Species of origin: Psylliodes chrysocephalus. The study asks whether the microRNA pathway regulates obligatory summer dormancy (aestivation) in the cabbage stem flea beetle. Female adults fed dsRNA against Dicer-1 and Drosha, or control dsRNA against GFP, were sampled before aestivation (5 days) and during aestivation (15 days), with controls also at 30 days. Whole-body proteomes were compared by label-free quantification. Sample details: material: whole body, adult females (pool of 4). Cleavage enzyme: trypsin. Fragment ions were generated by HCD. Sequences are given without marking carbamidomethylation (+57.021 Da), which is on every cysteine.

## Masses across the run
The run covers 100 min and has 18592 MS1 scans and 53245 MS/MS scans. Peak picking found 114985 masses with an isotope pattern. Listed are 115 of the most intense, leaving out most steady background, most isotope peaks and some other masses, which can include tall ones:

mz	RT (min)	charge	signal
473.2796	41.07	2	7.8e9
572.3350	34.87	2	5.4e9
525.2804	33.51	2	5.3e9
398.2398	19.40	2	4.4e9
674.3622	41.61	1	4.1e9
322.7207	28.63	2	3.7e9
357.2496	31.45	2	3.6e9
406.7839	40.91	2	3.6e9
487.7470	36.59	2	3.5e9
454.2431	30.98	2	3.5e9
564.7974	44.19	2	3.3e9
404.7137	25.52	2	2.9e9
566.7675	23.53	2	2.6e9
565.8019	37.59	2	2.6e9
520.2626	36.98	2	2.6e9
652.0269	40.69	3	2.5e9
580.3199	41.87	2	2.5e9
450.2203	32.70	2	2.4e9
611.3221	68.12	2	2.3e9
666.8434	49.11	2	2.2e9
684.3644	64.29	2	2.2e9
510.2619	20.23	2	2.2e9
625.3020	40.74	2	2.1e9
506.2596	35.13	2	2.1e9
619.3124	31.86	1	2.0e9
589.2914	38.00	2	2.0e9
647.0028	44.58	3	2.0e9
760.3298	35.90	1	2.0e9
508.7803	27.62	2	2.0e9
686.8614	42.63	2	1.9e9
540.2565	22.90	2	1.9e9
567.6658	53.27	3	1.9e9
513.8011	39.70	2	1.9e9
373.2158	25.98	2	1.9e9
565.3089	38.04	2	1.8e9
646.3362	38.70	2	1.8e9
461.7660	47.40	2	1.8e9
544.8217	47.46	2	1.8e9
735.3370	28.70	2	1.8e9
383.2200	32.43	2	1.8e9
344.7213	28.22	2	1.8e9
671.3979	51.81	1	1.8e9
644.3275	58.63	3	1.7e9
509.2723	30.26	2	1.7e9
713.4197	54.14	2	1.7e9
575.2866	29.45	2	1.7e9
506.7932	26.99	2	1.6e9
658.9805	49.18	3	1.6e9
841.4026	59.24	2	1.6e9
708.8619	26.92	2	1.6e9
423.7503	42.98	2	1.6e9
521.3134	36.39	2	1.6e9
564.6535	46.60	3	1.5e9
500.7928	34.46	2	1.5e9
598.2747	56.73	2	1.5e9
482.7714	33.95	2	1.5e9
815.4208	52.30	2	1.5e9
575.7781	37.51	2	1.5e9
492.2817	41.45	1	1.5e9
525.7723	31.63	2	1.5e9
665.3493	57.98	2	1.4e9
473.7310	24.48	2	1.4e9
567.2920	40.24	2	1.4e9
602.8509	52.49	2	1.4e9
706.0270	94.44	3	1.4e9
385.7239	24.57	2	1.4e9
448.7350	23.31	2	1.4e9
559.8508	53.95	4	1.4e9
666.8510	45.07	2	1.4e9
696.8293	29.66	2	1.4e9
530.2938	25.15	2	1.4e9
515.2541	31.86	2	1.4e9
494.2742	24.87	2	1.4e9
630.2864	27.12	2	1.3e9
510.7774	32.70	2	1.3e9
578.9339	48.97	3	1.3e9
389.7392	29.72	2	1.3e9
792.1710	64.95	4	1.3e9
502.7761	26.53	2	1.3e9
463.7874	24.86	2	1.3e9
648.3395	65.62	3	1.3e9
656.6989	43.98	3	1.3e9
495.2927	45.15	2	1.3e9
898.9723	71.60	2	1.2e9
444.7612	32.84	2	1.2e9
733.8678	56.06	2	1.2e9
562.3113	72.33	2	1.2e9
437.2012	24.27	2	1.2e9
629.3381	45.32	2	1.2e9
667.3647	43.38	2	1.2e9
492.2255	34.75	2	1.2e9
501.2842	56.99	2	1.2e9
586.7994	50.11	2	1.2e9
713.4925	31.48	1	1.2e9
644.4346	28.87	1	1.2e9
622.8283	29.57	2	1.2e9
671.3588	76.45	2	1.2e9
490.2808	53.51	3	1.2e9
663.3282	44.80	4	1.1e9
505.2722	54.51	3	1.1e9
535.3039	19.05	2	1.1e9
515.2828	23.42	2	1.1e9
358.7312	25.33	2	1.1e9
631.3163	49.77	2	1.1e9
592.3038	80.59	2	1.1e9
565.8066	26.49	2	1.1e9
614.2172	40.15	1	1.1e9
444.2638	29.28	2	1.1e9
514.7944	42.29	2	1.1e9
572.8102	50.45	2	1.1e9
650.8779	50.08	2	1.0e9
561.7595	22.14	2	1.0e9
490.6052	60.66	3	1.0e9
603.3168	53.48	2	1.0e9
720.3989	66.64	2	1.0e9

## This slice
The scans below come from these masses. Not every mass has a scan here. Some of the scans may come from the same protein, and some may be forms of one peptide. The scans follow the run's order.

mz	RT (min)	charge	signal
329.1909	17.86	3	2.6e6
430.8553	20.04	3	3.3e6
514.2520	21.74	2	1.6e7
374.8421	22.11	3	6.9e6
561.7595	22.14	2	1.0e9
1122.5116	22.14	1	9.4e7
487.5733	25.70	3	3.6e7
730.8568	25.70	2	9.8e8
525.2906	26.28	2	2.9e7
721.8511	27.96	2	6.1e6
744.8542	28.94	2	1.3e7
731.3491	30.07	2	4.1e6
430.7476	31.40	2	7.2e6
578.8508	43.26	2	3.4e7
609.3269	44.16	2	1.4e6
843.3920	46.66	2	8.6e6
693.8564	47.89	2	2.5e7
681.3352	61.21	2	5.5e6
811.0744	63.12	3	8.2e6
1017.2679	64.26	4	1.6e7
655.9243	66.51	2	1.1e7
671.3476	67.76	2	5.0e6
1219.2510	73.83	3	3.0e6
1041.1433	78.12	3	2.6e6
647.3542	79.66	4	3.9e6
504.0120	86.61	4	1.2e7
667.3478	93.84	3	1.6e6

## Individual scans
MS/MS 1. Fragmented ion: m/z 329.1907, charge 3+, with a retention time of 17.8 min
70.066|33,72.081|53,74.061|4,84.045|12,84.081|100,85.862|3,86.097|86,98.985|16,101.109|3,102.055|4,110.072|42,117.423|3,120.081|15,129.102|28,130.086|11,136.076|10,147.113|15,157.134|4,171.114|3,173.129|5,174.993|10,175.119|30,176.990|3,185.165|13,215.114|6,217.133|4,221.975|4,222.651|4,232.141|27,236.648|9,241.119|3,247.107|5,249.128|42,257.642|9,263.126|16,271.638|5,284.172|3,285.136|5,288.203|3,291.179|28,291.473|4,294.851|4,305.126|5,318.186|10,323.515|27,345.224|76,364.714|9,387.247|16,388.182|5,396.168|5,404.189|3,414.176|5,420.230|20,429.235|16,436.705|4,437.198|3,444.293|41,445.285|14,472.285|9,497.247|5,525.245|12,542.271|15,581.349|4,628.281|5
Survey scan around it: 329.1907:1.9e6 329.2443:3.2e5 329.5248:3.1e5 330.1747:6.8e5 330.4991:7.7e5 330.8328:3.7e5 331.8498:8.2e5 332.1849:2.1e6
Putative IDs:
1) KEFHVLGR (confident)
Source protein: Uncharacterized protein (PSYICH_LOCUS4384, A0A9P0CR35)
Peak identities: 72.081 imm(V), 84.045 imm(E-H2O), 84.081 imm(K-NH3), 86.097 imm(L/I), 101.109 a1, 102.055 imm(E), 110.072 imm(H), 120.081 imm(F), 171.114 int LG, 175.119 y1, 215.114 y2-NH3, 222.651 y4++, 232.141 y2, 241.119 b2-NH3, 263.126 b4-NH3++, 271.638 b4++, 285.136 int FH, 291.179 y5++, 323.515 precursor-NH3+++, 345.224 y3, 364.714 y6++, 388.182 b3-NH3, 396.168 int EFH-H2O, 414.176 int EFH, 420.230 y7-H2O++, 429.235 y7++, 444.293 y4, 525.245 b4-NH3, 542.271 b4, 581.349 y5

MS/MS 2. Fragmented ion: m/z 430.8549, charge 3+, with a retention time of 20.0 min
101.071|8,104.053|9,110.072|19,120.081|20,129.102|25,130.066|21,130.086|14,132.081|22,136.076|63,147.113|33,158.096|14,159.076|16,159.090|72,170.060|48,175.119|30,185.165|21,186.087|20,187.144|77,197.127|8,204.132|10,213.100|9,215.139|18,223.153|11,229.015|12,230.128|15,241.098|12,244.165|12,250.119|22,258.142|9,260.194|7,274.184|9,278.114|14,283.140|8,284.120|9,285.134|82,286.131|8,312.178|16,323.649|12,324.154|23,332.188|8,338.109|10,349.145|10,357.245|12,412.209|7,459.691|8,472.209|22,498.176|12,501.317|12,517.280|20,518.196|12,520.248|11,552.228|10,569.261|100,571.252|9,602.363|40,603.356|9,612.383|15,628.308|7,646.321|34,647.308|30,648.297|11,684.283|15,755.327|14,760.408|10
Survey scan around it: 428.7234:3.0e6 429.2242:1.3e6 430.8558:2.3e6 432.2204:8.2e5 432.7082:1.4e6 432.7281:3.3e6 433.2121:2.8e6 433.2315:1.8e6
Putative IDs:
1) WANYADPCHR at M+1 (confident)
Source protein: Uncharacterized protein (PSYICH_LOCUS4384, A0A9P0CR35)
Peak identities: 110.072 imm(H), 136.076 imm(Y), 159.090 imm(W), 175.119 y1, 230.128 a2, 285.134 y4++, 312.178 y2, 472.209 y3, 569.261 y4, 684.283 y5, 755.327 y6

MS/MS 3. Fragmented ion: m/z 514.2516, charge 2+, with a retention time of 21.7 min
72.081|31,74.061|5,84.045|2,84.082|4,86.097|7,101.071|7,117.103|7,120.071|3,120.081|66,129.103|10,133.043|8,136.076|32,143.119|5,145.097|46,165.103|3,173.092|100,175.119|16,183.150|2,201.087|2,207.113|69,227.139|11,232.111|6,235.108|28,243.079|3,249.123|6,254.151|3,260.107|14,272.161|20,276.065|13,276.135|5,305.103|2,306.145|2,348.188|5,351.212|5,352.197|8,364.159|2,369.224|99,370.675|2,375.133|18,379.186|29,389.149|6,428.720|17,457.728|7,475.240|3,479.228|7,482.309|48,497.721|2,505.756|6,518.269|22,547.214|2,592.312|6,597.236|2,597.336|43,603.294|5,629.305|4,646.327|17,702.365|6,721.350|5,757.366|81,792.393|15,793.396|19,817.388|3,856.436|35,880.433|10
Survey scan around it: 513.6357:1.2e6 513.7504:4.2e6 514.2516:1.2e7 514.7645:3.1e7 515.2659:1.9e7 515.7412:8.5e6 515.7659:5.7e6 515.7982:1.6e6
Putative IDs:
1) AYAEIMNSK at M+1 (leaning)
Source protein: Uncharacterized protein (PSYICH_LOCUS4384, A0A9P0CR35), if the peptide is right
Peak identities: 84.045 imm(E-H2O), 84.082 imm(K-NH3), 86.097 imm(L/I), 129.103 y1-H2O, 136.076 imm(Y), 207.113 a2, 235.108 b2, 306.145 b3, 348.188 y3, 479.228 y4, 592.312 y5, 721.350 y6, 792.393 y7, 793.396 y7 isotope

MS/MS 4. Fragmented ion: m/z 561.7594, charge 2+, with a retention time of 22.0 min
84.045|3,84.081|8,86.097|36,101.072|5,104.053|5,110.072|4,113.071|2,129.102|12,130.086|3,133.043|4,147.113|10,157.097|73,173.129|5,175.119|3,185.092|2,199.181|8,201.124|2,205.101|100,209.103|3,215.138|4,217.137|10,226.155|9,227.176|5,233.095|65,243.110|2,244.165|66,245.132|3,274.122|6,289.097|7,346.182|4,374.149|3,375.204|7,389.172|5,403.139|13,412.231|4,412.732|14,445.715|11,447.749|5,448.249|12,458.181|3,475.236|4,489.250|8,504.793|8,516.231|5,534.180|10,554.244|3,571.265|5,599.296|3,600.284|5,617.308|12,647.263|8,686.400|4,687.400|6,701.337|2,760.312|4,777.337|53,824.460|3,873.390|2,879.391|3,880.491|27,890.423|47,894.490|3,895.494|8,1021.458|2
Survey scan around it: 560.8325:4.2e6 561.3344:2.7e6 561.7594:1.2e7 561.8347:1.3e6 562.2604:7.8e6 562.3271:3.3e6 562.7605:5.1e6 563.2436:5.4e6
Putative IDs:
1) TMICQNMPK (confident)
Source protein: Uncharacterized protein (PSYICH_LOCUS2493, A0A9P0CHA6)
Peak identities: 84.045 imm(Q-NH3), 84.081 imm(K-NH3), 86.097 imm(L/I), 101.072 imm(Q), 104.053 imm(M), 129.102 y1-H2O, 130.086 y1-NH3, 133.043 imm(C(cam)), 147.113 y1, 205.101 a2, 217.137 int MI-CO, 226.155 y2-H2O, 233.095 b2, 243.110 int QN, 244.165 y2, 245.132 int MI, 274.122 int IC, 289.097 int CQ, 346.182 b3, 374.149 int QNM, 375.204 y3, 389.172 y6++, 403.139 int CQN, 445.715 y7++, 489.250 y4, 534.180 int CQNM, 600.284 y5-NH3, 617.308 y5, 760.312 y6-NH3, 777.337 y6, 873.390 y7-NH3, 890.423 y7, 1021.458 y8

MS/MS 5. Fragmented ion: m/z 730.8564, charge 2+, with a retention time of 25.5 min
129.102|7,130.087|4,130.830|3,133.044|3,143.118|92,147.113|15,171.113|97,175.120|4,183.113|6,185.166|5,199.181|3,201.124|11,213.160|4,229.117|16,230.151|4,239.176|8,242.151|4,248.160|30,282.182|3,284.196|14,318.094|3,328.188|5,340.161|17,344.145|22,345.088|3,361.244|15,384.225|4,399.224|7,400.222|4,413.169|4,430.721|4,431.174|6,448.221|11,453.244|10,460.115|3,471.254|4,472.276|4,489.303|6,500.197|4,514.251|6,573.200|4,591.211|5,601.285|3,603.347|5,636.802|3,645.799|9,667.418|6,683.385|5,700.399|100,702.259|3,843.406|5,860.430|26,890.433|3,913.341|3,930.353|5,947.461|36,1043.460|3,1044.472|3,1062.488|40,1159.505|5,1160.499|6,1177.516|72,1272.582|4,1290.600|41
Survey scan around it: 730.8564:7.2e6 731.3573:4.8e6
Putative IDs:
1) AVLDDSCPNQLTK (tentative)
2) AVLDDSCPNQITK (tentative)
Leucine and isoleucine cannot be told apart here.
Source protein: Uncharacterized protein (PSYICH_LOCUS2493, A0A9P0CHA6)
Peak identities for the leading candidate: 129.102 y1-H2O, 130.087 y1-NH3, 133.044 imm(C(cam)), 143.118 a2, 147.113 y1, 171.113 b2, 185.166 int VL-CO, 201.124 int LD-CO, 213.160 int VL, 229.117 int LD, 230.151 y2-H2O, 242.151 int QL, 248.160 y2, 284.196 b3, 318.094 int DDS, 328.188 int VLD, 340.161 int PNQ, 344.145 int LDD, 361.244 y3, 399.224 b4, 430.721 y7++, 431.174 int LDDS, 453.244 int PNQL, 472.276 y4-NH3, 489.303 y4, 514.251 b5, 601.285 b6, 603.347 y5, 636.802 y11-H2O++, 645.799 y11++, 700.399 y6, 843.406 y7-NH3, 860.430 y7, 947.461 y8, 1044.472 y9-H2O, 1062.488 y9, 1159.505 y10-H2O, 1160.499 y10-NH3, 1177.516 y10, 1272.582 y11-H2O, 1290.600 y11

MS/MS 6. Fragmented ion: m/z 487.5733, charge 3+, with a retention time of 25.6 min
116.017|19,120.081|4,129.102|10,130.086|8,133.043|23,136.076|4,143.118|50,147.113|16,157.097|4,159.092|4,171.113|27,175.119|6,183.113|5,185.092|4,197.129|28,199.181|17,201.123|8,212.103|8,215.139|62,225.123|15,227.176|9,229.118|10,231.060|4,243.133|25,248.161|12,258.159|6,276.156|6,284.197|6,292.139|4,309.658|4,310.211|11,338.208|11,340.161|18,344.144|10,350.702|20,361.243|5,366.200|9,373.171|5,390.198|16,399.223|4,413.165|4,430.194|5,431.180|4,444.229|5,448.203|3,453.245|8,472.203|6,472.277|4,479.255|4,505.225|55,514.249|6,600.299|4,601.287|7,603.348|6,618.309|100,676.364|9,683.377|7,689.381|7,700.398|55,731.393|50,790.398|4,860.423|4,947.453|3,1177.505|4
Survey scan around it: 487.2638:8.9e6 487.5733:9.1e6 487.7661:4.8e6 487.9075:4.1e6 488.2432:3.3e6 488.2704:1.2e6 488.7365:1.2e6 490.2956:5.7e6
Putative IDs:
1) AVLDDSCPNQLTK (tentative)
2) AVLDDSCPNQITK (tentative)
Leucine and isoleucine cannot be told apart here.
Source protein: Uncharacterized protein (PSYICH_LOCUS2493, A0A9P0CHA6)
Peak identities for the leading candidate: 129.102 y1-H2O, 130.086 y1-NH3, 133.043 imm(C(cam)), 143.118 a2, 147.113 y1, 171.113 b2, 248.161 y2, 284.197 b3, 340.161 int PNQ, 344.144 int LDD, 350.702 y6++, 361.243 y3, 399.223 b4, 431.180 int LDDS, 453.245 int PNQL, 472.277 y4-NH3, 514.249 b5, 601.287 b6, 603.348 y5, 683.377 y6-NH3, 700.398 y6, 860.423 y7, 947.453 y8, 1177.505 y10

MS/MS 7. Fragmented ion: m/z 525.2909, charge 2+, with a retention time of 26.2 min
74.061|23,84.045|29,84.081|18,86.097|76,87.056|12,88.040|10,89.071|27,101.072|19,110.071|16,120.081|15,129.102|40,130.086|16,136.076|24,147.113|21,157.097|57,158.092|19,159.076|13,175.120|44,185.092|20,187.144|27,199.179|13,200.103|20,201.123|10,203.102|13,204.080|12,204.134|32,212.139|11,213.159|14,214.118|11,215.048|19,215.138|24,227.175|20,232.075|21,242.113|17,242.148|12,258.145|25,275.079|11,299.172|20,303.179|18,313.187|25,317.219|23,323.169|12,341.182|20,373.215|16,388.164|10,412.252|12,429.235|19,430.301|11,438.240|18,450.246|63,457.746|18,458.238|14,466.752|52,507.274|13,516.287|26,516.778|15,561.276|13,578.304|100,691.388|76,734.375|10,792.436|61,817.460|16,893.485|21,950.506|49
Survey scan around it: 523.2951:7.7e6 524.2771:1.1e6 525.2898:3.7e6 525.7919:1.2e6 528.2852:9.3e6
Putative IDs:
1) VGTTLQFQR (confident)
Source protein: Uncharacterized protein (PSYICH_LOCUS4384, A0A9P0CR35)
Peak identities: 74.061 imm(T), 84.045 imm(Q-NH3), 86.097 imm(L/I), 101.072 imm(Q), 120.081 imm(F), 129.102 a2, 157.097 b2, 158.092 y1-NH3, 159.076 int GT, 175.120 y1, 185.092 int TT-H2O, 187.144 int TL-CO, 203.102 int TT, 215.138 int TL, 242.148 int LQ, 258.145 b3, 303.179 y2, 341.182 b4-H2O, 438.240 y7-H2O++, 450.246 y3, 466.752 y8-H2O++, 516.287 precursor-H2O++, 516.778 precursor-NH3++, 561.276 y4-NH3, 578.304 y4, 691.388 y5, 792.436 y6, 893.485 y7, 950.506 y8

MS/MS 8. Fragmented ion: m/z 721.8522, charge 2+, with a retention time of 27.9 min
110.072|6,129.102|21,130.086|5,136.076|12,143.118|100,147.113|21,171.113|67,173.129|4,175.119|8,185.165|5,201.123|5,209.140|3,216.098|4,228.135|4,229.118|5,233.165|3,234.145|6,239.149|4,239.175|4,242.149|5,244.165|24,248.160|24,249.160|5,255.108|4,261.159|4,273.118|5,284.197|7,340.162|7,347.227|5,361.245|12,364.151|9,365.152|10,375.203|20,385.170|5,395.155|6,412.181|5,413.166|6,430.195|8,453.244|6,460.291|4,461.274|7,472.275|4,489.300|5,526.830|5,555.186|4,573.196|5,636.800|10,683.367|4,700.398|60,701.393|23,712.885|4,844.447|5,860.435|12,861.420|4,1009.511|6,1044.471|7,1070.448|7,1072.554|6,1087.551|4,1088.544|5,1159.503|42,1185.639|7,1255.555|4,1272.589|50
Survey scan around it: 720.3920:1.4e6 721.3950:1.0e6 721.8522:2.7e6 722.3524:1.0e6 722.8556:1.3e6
Putative IDs:
1) AVLDD[Dehydrated]SCPNQLTK (tentative)
2) AVLDD[Dehydrated]SCPNQITK (tentative)
3) AVLD[Dehydrated]DSCPNQLTK (doubtful)
Source protein: Uncharacterized protein (PSYICH_LOCUS2493, A0A9P0CHA6)
Peak identities for the leading candidate: 129.102 y1-H2O, 130.086 y1-NH3, 143.118 a2, 147.113 y1, 171.113 b2, 201.123 int LD-CO, 229.118 int LD, 242.149 int QL, 248.160 y2, 284.197 b3, 340.162 int PNQ, 361.245 y3, 413.166 int LDD[Dehydrated]S, 453.244 int PNQL, 472.275 y4-NH3, 489.300 y4, 636.800 y11++, 683.367 y6-NH3, 700.398 y6, 860.435 y7, 1044.471 y9, 1159.503 y10, 1255.555 y11-NH3, 1272.589 y11

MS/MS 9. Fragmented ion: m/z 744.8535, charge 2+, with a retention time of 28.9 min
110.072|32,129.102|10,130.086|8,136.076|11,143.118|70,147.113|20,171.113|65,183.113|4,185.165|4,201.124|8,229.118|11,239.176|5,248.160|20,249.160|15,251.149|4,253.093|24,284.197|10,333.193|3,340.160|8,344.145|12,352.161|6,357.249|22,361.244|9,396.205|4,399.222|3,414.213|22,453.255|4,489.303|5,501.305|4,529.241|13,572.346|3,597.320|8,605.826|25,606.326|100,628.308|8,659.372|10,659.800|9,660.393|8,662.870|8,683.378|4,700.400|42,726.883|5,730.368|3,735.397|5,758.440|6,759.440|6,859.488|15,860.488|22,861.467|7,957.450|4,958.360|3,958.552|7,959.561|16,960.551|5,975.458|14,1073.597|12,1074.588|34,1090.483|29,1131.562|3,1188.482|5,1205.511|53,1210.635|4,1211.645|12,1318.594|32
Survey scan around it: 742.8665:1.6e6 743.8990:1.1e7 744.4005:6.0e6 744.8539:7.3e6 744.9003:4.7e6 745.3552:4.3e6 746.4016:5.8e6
Putative IDs:
1) AVLDDS[Formyl]CPNQLTK (tentative)
2) AVLDDS[Formyl]CPNQITK (tentative)
Leucine and isoleucine cannot be told apart here.
Source protein: Uncharacterized protein (PSYICH_LOCUS2493, A0A9P0CHA6)
Peak identities for the leading candidate: 129.102 y1-H2O, 130.086 y1-NH3, 143.118 a2, 147.113 y1, 171.113 b2, 201.124 int LD-CO, 229.118 int LD, 248.160 y2, 284.197 b3, 340.160 int PNQ, 344.145 int LDD, 361.244 y3, 399.222 b4, 489.303 y4, 659.800 y11++, 683.378 y6-NH3, 700.400 y6, 957.450 y8-H2O, 975.458 y8, 1090.483 y9, 1188.482 y10-NH3, 1205.511 y10, 1318.594 y11

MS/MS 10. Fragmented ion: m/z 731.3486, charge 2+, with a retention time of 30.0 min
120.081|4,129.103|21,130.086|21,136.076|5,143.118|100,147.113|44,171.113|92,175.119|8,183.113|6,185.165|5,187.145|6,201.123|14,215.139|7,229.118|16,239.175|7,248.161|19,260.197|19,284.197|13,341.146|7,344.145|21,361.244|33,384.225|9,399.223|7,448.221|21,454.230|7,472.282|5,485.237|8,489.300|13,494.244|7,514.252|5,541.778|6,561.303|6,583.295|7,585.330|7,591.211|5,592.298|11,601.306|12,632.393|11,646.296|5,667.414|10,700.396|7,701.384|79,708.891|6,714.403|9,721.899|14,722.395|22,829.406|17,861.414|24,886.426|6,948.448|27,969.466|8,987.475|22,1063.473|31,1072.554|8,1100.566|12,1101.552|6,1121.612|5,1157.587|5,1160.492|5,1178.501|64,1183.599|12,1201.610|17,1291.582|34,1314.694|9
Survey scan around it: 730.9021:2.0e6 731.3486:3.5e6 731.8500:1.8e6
Putative IDs:
1) AVLDDSCPN[Deamidated]QLTK (tentative)
2) AVLDDSCPN[Deamidated]QITK (tentative)
Leucine and isoleucine cannot be told apart here.
Source protein: Uncharacterized protein (PSYICH_LOCUS2493, A0A9P0CHA6)
Peak identities for the leading candidate: 129.103 y1-H2O, 130.086 y1-NH3, 143.118 a2, 147.113 y1, 171.113 b2, 187.145 int LT-CO, 201.123 int LD-CO, 215.139 int LT, 229.118 int LD, 248.161 y2, 284.197 b3, 341.146 int PN[Deamidated]Q, 344.145 int LDD, 361.244 y3, 399.223 b4, 454.230 int PN[Deamidated]QL, 489.300 y4, 514.252 b5, 646.296 y11++, 701.384 y6, 861.414 y7, 948.448 y8, 1063.473 y9, 1160.492 y10-H2O, 1178.501 y10, 1291.582 y11

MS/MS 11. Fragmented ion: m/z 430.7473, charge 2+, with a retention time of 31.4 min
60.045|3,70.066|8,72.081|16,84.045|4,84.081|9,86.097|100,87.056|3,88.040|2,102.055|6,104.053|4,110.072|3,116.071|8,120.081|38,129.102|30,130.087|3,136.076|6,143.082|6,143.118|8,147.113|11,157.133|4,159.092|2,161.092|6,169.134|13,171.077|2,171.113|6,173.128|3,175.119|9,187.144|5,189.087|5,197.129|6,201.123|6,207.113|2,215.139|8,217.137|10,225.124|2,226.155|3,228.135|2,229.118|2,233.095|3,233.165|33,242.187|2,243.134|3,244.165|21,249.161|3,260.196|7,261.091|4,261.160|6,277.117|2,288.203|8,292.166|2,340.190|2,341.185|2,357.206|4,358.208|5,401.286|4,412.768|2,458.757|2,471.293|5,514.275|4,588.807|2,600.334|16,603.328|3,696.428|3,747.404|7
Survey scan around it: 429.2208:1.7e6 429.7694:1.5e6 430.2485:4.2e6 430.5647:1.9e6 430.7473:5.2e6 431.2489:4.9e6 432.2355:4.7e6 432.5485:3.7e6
Putative IDs:
1) LFEINPK (fairly confident)
Source protein: Globin domain-containing protein (PSYICH_LOCUS9337, A0A9P0CSF6)
Peak identities: 70.066 imm(P), 84.045 imm(E-H2O), 84.081 imm(K-NH3), 86.097 imm(L/I), 87.056 imm(N), 102.055 imm(E), 120.081 imm(F), 129.102 y1-H2O, 130.087 y1-NH3, 147.113 y1, 215.139 int EI-CO, 225.124 int EI-H2O, 226.155 y2-H2O, 228.135 int IN, 233.165 a2, 243.134 int EI, 244.165 y2, 261.160 b2, 277.117 int FE, 341.185 y3-NH3, 358.208 y3, 471.293 y4, 600.334 y5, 747.404 y6

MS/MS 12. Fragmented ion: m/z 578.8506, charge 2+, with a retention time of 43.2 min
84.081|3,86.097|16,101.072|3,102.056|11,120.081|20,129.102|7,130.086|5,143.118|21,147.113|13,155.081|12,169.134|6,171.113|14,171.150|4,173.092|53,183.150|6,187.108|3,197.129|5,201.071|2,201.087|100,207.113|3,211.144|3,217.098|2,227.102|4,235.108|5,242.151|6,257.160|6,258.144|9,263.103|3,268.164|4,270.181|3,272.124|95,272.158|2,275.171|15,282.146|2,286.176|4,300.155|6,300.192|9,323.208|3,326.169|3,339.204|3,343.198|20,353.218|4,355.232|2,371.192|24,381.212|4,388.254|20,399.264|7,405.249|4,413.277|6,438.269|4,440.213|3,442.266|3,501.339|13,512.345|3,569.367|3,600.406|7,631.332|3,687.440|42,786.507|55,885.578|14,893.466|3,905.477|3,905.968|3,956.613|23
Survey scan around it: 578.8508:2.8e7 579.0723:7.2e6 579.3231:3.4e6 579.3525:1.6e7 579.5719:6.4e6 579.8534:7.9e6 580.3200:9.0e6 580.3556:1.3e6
Putative IDs:
1) AEAVVSVILQK (confident)
Source protein: Uncharacterized protein (PSYICH_LOCUS4384, A0A9P0CR35)
Peak identities: 84.081 imm(K-NH3), 86.097 imm(L/I), 101.072 imm(Q), 102.056 imm(E), 129.102 y1-H2O, 130.086 y1-NH3, 143.118 int AV-CO, 147.113 y1, 171.113 int AV, 173.092 a2, 187.108 int VS, 201.087 b2, 242.151 int LQ, 257.160 y2-H2O, 258.144 y2-NH3, 268.164 int VVS-H2O, 270.181 int AVV, 272.124 b3, 275.171 y2, 282.146 int EAV-H2O, 286.176 int VVS, 300.155 int EAV, 300.192 int SVI, 343.198 a4, 355.232 int ILQ, 371.192 b4, 388.254 y3, 413.277 int SVIL, 501.339 y4, 600.406 y5, 687.440 y6, 786.507 y7, 885.578 y8, 956.613 y9

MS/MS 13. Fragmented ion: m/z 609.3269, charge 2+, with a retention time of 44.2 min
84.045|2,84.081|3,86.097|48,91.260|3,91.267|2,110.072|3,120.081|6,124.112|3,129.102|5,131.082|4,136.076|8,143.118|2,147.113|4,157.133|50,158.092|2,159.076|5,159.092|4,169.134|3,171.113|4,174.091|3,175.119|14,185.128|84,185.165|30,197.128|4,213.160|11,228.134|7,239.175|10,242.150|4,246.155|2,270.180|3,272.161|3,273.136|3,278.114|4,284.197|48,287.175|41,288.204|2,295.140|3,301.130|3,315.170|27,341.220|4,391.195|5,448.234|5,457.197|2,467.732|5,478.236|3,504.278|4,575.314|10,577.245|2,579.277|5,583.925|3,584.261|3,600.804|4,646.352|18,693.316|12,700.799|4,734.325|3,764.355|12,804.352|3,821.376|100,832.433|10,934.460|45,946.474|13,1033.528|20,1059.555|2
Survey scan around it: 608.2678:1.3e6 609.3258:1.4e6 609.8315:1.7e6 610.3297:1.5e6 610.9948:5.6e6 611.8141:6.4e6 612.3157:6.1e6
Putative IDs:
1) AIVIGANMCLR (confident)
Source protein: Uncharacterized protein (PSYICH_LOCUS4384, A0A9P0CR35)
Peak identities: 86.097 imm(L/I), 143.118 int IG-CO, 157.133 a2, 158.092 y1-NH3, 171.113 int IG, 175.119 y1, 185.128 b2, 185.165 int IV-CO, 213.160 int IV, 242.150 int IGA, 270.180 int VIG, 284.197 b3, 288.204 y2, 341.220 int VIGA, 448.234 y3, 467.732 y8++, 579.277 y4, 693.316 y5, 764.355 y6, 804.352 y7-NH3, 821.376 y7, 934.460 y8, 1033.528 y9
Looks chimeric with: SAINWAALSER (2+), giving 159.076 b2, 272.161 b3, 391.195 y3, 504.278 y4, 575.314 y5, 646.352 y6, 832.433 y7, 946.474 y8, 1059.555 y9

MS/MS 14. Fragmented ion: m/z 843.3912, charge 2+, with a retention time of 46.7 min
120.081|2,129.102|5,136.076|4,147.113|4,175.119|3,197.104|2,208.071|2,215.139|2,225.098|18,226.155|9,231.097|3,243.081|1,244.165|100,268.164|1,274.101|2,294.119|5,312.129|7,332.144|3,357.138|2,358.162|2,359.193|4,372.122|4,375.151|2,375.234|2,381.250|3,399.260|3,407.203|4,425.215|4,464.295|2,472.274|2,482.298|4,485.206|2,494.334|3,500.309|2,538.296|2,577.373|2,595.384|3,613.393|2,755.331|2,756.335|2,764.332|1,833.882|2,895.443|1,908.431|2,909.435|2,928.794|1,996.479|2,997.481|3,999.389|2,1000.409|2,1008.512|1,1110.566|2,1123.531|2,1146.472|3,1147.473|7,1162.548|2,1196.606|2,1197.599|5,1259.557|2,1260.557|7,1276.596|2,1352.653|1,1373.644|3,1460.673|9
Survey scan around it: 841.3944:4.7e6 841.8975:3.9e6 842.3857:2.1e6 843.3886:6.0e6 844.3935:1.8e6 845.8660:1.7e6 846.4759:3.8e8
Putative IDs:
1) SHSIIFEDCCFLR at M+2 (confident)
Source protein: Uncharacterized protein (PSYICH_LOCUS4384, A0A9P0CR35)
Peak identities: 120.081 imm(F), 175.119 y1, 197.104 a2, 225.098 b2, 294.119 b3-H2O, 312.129 b3, 407.203 b4-H2O, 425.215 b4, 538.296 b5, 755.331 y5, 756.335 y5 isotope, 833.882 precursor-NH3++, 999.389 y7, 1146.472 y8, 1147.473 y8 isotope, 1259.557 y9, 1260.557 y9 isotope

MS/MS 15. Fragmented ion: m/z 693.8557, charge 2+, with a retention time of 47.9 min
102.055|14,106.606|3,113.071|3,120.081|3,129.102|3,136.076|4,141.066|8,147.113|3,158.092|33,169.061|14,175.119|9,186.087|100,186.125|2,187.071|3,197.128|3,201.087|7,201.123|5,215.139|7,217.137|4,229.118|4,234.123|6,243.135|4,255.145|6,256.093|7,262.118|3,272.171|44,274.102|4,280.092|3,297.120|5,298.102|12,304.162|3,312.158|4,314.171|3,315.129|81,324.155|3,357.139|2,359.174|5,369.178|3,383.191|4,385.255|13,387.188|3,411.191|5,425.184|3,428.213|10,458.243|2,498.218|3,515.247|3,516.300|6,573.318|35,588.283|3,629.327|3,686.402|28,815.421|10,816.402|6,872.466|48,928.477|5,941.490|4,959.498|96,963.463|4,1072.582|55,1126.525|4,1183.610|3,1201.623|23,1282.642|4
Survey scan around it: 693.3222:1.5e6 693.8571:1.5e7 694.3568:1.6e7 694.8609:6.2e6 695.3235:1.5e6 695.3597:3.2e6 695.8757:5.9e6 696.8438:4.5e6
Putative IDs:
1) NAELSGELGMIPR (confident)
Source protein: Uncharacterized protein (PSYICH_LOCUS4384, A0A9P0CR35)
Peak identities: 102.055 imm(E), 158.092 a2, 169.061 b2-NH3, 175.119 y1, 186.087 b2, 187.071 int GE, 201.087 int AE, 201.123 int LS, 215.139 int EL-CO, 243.135 int EL, 255.145 y2-NH3, 256.093 int SGE-H2O, 272.171 y2, 274.102 int SGE, 297.120 b3-H2O, 298.102 b3-NH3, 314.171 int AEL, 315.129 b3, 385.255 y3, 387.188 int ELSG, 411.191 b4-NH3, 428.213 b4, 498.218 b5-NH3, 515.247 b5, 516.300 y4, 573.318 y5, 686.402 y6, 872.466 y8, 941.490 y9-H2O, 959.498 y9, 1072.582 y10, 1183.610 y11-H2O, 1201.623 y11

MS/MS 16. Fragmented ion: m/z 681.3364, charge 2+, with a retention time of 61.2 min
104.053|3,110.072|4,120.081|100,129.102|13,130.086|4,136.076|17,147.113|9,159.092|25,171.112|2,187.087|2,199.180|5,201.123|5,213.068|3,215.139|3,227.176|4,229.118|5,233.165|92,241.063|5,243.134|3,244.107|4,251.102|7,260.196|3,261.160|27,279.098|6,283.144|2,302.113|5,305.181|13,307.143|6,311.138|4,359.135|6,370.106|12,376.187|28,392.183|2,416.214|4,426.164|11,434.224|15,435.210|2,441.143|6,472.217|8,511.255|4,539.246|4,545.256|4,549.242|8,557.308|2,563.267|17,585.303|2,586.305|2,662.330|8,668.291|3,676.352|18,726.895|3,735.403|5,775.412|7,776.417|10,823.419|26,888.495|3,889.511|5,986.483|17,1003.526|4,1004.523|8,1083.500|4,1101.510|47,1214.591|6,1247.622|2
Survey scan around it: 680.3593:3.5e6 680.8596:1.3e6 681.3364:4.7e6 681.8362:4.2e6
Putative IDs:
1) FLDYFIEEGTK (confident)
Source protein: Globin domain-containing protein (PSYICH_LOCUS9337, A0A9P0CSF6)
Peak identities: 120.081 imm(F), 129.102 y1-H2O, 130.086 y1-NH3, 136.076 imm(Y), 147.113 y1, 201.123 int LD-CO, 215.139 int IE-CO, 229.118 int LD, 233.165 a2, 243.134 int IE, 251.102 int DY-CO, 261.160 b2, 279.098 int DY, 283.144 int YF-CO, 305.181 y3, 311.138 int YF, 376.187 b3, 392.183 int LDY, 416.214 y4-H2O, 426.164 int DYF, 434.224 y4, 511.255 a4, 539.246 b4, 545.256 y5-H2O, 563.267 y5, 676.352 y6, 823.419 y7, 986.483 y8, 1083.500 y9-H2O, 1101.510 y9, 1214.591 y10

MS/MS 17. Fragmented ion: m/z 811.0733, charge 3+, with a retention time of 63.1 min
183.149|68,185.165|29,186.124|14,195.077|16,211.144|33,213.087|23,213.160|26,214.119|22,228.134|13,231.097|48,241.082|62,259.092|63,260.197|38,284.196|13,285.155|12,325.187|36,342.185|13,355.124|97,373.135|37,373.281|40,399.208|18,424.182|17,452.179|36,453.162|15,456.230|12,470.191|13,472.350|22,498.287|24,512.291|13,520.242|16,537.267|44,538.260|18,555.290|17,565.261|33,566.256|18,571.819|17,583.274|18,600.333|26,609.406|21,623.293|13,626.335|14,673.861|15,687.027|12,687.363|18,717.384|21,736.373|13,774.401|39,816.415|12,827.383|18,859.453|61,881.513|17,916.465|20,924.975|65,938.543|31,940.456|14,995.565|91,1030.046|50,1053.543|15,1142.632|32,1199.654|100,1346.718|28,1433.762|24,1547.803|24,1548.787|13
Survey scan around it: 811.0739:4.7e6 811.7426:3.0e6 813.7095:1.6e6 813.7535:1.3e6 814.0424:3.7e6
Putative IDs:
1) EENPIMGINSFGFGGSNAHVIIK (confident)
Source protein: Uncharacterized protein (PSYICH_LOCUS4384, A0A9P0CR35)
Peak identities: 183.149 int PI-CO, 185.165 int VI-CO, 211.144 int PI, 213.160 int VI, 228.134 int IN, 231.097 a2, 241.082 b2-H2O, 259.092 b2, 260.197 y2, 285.155 int GIN, 325.187 int NPI, 342.185 int PIM, 355.124 b3-H2O, 373.135 b3, 373.281 y3, 399.208 int PIMG, 452.179 b4-H2O, 453.162 b4-NH3, 456.230 int NPIM, 470.191 b4, 472.350 y4, 498.287 y10++, 512.291 int PIMGI, 565.261 b5-H2O, 571.819 y11++, 583.274 b5, 600.333 y12++, 609.406 y5, 626.335 int PIMGIN, 673.861 y13++, 717.384 y14++, 774.401 y15++, 859.453 y17++, 881.513 y8, 916.465 y18-NH3++, 924.975 y18++, 938.543 y9, 995.565 y10, 1030.046 y20++, 1142.632 y11, 1199.654 y12, 1346.718 y13, 1433.762 y14, 1547.803 y15

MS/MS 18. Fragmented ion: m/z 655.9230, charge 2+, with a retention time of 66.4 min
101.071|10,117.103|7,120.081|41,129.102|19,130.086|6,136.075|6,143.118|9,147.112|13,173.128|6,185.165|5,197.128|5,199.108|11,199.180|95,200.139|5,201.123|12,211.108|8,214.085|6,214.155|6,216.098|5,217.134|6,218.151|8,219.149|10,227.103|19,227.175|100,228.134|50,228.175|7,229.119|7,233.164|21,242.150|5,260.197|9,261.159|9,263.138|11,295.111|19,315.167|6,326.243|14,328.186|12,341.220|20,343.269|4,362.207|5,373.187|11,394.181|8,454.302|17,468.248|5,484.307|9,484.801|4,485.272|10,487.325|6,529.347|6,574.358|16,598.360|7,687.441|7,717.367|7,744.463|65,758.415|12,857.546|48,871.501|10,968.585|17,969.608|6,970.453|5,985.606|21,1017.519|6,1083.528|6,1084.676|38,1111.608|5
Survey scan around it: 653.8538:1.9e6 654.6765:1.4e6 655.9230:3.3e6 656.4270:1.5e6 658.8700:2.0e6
Putative IDs:
1) IIVQIGISNILK (confident)
Source protein: Uncharacterized protein (PSYICH_LOCUS4384, A0A9P0CR35)
Peak identities: 101.071 imm(Q), 129.102 y1-H2O, 130.086 y1-NH3, 147.112 y1, 173.128 int IS-CO, 199.180 a2, 200.139 int VQ-CO, 201.123 int IS, 214.155 int QI-CO, 227.175 b2, 228.134 int VQ, 242.150 int QI, 260.197 y2, 315.167 int ISN, 326.243 b3, 341.220 int IVQ, 454.302 b4, 484.307 y9-H2O++, 487.325 y4, 574.358 y5, 687.441 y6, 744.463 y7, 857.546 y8, 968.585 y9-NH3, 985.606 y9, 1084.676 y10

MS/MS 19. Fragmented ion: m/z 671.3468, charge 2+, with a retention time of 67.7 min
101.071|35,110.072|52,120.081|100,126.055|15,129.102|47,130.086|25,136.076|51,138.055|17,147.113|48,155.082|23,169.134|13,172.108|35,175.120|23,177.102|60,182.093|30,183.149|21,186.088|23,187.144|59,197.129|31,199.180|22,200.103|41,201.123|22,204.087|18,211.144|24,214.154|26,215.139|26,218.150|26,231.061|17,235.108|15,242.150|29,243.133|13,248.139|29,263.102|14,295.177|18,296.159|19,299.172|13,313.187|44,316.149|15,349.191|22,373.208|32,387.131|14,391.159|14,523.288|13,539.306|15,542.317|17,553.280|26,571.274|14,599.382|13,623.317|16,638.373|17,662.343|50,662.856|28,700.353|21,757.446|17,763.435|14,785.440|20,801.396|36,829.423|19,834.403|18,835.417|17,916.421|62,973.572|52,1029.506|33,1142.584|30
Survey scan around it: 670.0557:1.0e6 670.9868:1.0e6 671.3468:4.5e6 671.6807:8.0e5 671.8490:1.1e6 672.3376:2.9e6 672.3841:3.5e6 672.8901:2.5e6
Putative IDs:
1) QALLDTFGFMAK (confident)
Source protein: Globin domain-containing protein (PSYICH_LOCUS9337, A0A9P0CSF6)
Peak identities: 101.071 a1, 120.081 imm(F), 129.102 y1-H2O, 130.086 y1-NH3, 147.113 y1, 172.108 a2, 182.093 b2-H2O, 200.103 b2, 201.123 y2-NH3, 218.150 y2, 295.177 b3-H2O, 296.159 b3-NH3, 313.187 b3, 349.191 y3, 523.288 b5-H2O, 553.280 y5, 662.343 precursor-H2O++, 700.353 y6, 801.396 y7, 916.421 y8, 1029.506 y9, 1142.584 y10

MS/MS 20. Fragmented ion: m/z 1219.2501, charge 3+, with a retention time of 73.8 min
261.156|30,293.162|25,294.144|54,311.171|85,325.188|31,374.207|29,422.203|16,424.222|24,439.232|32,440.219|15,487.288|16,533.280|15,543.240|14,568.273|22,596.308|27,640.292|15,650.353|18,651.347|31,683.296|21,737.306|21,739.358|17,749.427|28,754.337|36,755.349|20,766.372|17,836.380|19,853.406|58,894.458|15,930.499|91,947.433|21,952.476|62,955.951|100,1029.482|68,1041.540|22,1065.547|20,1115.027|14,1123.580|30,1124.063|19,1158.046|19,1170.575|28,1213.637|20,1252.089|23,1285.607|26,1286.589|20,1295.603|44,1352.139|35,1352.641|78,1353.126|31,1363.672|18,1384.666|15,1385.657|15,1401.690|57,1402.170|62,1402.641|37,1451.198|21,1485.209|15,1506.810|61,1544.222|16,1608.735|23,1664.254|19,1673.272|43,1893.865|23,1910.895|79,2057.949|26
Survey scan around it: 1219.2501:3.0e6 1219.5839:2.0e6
Putative IDs:
1) NPVQEDAVVISGMSGIFPNSNNVDEFKDNLYNK at M+1 (confident)
Source protein: Uncharacterized protein (PSYICH_LOCUS4384, A0A9P0CR35)
Peak identities: 261.156 y2, 293.162 b3-H2O, 294.144 b3-NH3, 311.171 b3, 325.188 int PVQ, 422.203 b4-NH3, 424.222 y3, 439.232 b4, 568.273 b5, 640.292 int PVQEDA, 651.347 y5, 683.296 b6, 737.306 b7-NH3, 754.337 b7, 766.372 y6, 836.380 b8-NH3, 853.406 b8, 894.458 y7, 947.433 y16-NH3++, 952.476 b9, 955.951 y16++, 1029.482 y17++, 1041.540 y8, 1065.547 b10, 1158.046 y20++, 1170.575 y9, 1252.089 y22++, 1285.607 y10, 1286.589 y23-H2O++, 1295.603 y23++, 1352.139 y24++, 1352.641 y24++ isotope, 1384.666 y11, 1401.690 y25++, 1451.198 y26++, 1544.222 y28++, 1608.735 y29++, 1664.254 y30-NH3++, 1893.865 y16-NH3, 1910.895 y16, 2057.949 y17

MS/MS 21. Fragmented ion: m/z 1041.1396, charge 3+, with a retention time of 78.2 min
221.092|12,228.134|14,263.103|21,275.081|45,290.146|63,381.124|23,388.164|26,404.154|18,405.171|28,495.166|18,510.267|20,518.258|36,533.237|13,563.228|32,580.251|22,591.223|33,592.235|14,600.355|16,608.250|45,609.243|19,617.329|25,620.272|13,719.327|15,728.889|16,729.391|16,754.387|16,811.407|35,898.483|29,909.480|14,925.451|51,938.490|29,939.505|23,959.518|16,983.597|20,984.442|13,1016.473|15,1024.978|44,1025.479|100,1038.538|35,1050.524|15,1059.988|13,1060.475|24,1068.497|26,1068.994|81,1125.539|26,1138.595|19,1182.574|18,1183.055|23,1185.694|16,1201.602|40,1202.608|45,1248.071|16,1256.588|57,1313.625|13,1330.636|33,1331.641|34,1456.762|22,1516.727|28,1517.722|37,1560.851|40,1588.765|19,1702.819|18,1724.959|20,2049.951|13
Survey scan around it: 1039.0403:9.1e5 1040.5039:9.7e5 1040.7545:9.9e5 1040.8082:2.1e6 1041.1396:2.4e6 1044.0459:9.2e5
Putative IDs:
1) GYCNIFDISPSYN[Deamidated]AWEYINGHVIDDR at M+2 (fairly confident)
Source protein: Uncharacterized protein (PSYICH_LOCUS4384, A0A9P0CR35)
Peak identities: 221.092 b2, 228.134 int NI, 263.103 int FD, 275.081 int CN, 290.146 y2, 381.124 b3, 388.164 int CNI, 405.171 y3, 495.166 b4, 518.258 y4, 591.223 b5-NH3, 608.250 b5, 617.329 y5, 754.387 y6, 811.407 y7, 925.451 y8, 1016.473 y17-H2O++, 1025.479 y17++, 1038.538 y9, 1059.988 y18-H2O++, 1060.475 y18-NH3++, 1068.994 y18++, 1125.539 y19++, 1183.055 y20++, 1201.602 y10, 1202.608 y10 isotope, 1248.071 y21-NH3++, 1256.588 y21++, 1313.625 y11-NH3, 1330.636 y11, 1331.641 y11 isotope, 1516.727 y12, 1517.722 y12 isotope, 2049.951 y17

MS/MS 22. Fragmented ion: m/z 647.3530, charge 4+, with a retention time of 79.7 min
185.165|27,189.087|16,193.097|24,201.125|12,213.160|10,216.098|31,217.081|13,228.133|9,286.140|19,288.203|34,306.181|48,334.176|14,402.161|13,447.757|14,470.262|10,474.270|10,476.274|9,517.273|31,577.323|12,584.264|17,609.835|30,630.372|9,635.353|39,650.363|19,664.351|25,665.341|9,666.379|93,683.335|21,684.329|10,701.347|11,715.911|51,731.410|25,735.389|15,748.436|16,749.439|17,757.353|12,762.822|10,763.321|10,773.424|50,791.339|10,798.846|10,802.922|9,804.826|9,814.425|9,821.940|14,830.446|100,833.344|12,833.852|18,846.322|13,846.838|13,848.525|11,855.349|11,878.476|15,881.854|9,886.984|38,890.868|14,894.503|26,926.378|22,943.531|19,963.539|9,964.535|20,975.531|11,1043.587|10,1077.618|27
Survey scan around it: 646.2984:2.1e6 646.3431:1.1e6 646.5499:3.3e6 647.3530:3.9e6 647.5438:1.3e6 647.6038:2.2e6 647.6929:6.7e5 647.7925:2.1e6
Putative IDs:
1) SENAVTVLLNDVISRPLDVNYVR (confident)
Source protein: Uncharacterized protein (PSYICH_LOCUS4384, A0A9P0CR35)
Peak identities: 185.165 int VL-CO, 189.087 a2, 201.125 int VT, 213.160 int VL, 217.081 b2, 228.133 int LN, 402.161 b4, 584.264 b6-H2O, 609.835 y10++, 650.363 y5, 666.379 y11++, 683.335 b7-H2O, 701.347 b7, 715.911 y12++, 773.424 y13++, 814.425 b8, 821.940 y14-NH3++, 830.446 y14++, 878.476 y7, 886.984 y15++, 943.531 y16++, 975.531 y8, 1043.587 y18++

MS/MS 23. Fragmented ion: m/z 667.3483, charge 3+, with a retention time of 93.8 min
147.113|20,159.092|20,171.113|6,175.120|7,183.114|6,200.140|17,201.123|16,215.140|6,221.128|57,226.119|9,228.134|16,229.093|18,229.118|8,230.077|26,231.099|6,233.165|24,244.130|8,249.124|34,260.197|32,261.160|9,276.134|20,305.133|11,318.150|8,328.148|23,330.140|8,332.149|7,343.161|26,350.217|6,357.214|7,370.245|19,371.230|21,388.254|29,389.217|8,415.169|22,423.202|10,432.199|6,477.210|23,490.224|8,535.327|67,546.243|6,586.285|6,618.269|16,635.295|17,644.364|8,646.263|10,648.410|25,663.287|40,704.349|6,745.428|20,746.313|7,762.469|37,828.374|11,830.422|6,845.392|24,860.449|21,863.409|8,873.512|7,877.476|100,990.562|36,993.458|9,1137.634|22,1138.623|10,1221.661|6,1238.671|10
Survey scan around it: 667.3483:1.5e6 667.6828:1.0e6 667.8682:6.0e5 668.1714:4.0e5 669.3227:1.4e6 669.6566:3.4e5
Putative IDs:
1) FTNNWVTFLDNLFQLK (confident)
Source protein: Uncharacterized protein (PSYICH_LOCUS4384, A0A9P0CR35)
Peak identities: 147.113 y1, 159.092 imm(W), 183.114 int VT-H2O, 200.140 int NL-CO, 201.123 int VT, 221.128 a2, 228.134 int NL, 229.093 int NN, 229.118 int LD, 230.077 int DN, 233.165 int FL-CO, 249.124 b2, 260.197 y2, 261.160 int FL, 276.134 int FQ, 330.140 int TNN, 343.161 int LDN, 370.245 y3-H2O, 371.230 y3-NH3, 388.254 y3, 389.217 int LFQ, 477.210 b4, 535.327 y4, 635.295 a5, 646.263 b5-NH3, 648.410 y5, 663.287 b5, 745.428 y6-NH3, 845.392 b7-H2O, 860.449 y7-NH3, 863.409 b7, 877.476 y7, 990.562 y8, 993.458 b8-NH3, 1137.634 y9, 1221.661 y10-NH3, 1238.671 y10

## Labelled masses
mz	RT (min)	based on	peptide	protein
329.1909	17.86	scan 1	KEFHVLGR	Uncharacterized protein (A0A9P0CR35)
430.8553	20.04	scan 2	WANYADPCHR at M+1	Uncharacterized protein (A0A9P0CR35)
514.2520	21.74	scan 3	AYAEIMNSK at M+1 (uncertain)	Uncharacterized protein (A0A9P0CR35), if the peptide is right
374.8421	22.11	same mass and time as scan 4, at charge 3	TMICQNMPK	Uncharacterized protein (A0A9P0CHA6)
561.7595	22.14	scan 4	TMICQNMPK	Uncharacterized protein (A0A9P0CHA6)
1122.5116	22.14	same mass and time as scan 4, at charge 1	TMICQNMPK	Uncharacterized protein (A0A9P0CHA6)
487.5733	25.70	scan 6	AVLDDSCPNQLTK (I or L uncertain)	Uncharacterized protein (A0A9P0CHA6)
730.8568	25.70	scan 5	AVLDDSCPNQLTK (I or L uncertain)	Uncharacterized protein (A0A9P0CHA6)
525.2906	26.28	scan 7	VGTTLQFQR	Uncharacterized protein (A0A9P0CR35)
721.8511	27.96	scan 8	AVLDD[Dehydrated]SCPNQLTK (site uncertain)	Uncharacterized protein (A0A9P0CHA6)
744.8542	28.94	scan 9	AVLDDS[Formyl]CPNQLTK (I or L uncertain)	Uncharacterized protein (A0A9P0CHA6)
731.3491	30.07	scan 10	AVLDDSCPN[Deamidated]QLTK (I or L uncertain)	Uncharacterized protein (A0A9P0CHA6)
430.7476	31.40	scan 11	LFEINPK	Globin domain-containing protein (A0A9P0CSF6)
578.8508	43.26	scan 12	AEAVVSVILQK	Uncharacterized protein (A0A9P0CR35)
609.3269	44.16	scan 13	AIVIGANMCLR	Uncharacterized protein (A0A9P0CR35)
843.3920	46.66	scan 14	SHSIIFEDCCFLR at M+2	Uncharacterized protein (A0A9P0CR35)
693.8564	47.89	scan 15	NAELSGELGMIPR	Uncharacterized protein (A0A9P0CR35)
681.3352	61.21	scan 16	FLDYFIEEGTK	Globin domain-containing protein (A0A9P0CSF6)
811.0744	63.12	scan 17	EENPIMGINSFGFGGSNAHVIIK	Uncharacterized protein (A0A9P0CR35)
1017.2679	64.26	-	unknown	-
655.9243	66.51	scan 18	IIVQIGISNILK	Uncharacterized protein (A0A9P0CR35)
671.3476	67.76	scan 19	QALLDTFGFMAK	Globin domain-containing protein (A0A9P0CSF6)
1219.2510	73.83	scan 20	NPVQEDAVVISGMSGIFPNSNNVDEFKDNLYNK at M+1	Uncharacterized protein (A0A9P0CR35)
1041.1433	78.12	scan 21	GYCNIFDISPSYN[Deamidated]AWEYINGHVIDDR at M+2	Uncharacterized protein (A0A9P0CR35)
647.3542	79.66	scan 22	SENAVTVLLNDVISRPLDVNYVR	Uncharacterized protein (A0A9P0CR35)
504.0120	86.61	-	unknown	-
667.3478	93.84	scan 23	FTNNWVTFLDNLFQLK	Uncharacterized protein (A0A9P0CR35)

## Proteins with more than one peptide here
- Scans 1, 2, 7, 12, 13, 14, 15, 17, 18, 20, 21, 22 and 23: 13 peptides of Uncharacterized protein (PSYICH_LOCUS4384, A0A9P0CR35). These scans cover residues 21-53, 67-79, 94-103, 204-223, 246-256, 406-428, 452-474, 570-589, 802-827, 849-861 and 957-972 of its 2276 residues. Scan 3 may belong here too.
- Scans 4, 5, 6, 8, 9 and 10: 2 peptides of Uncharacterized protein (PSYICH_LOCUS2493, A0A9P0CHA6). These scans cover residues 180-188 and 195-207 of its 227 residues.
- Scans 11, 16 and 19: 3 peptides of Globin domain-containing protein (PSYICH_LOCUS9337, A0A9P0CSF6). These scans cover residues 54-60, 131-142 and 151-161 of its 169 residues.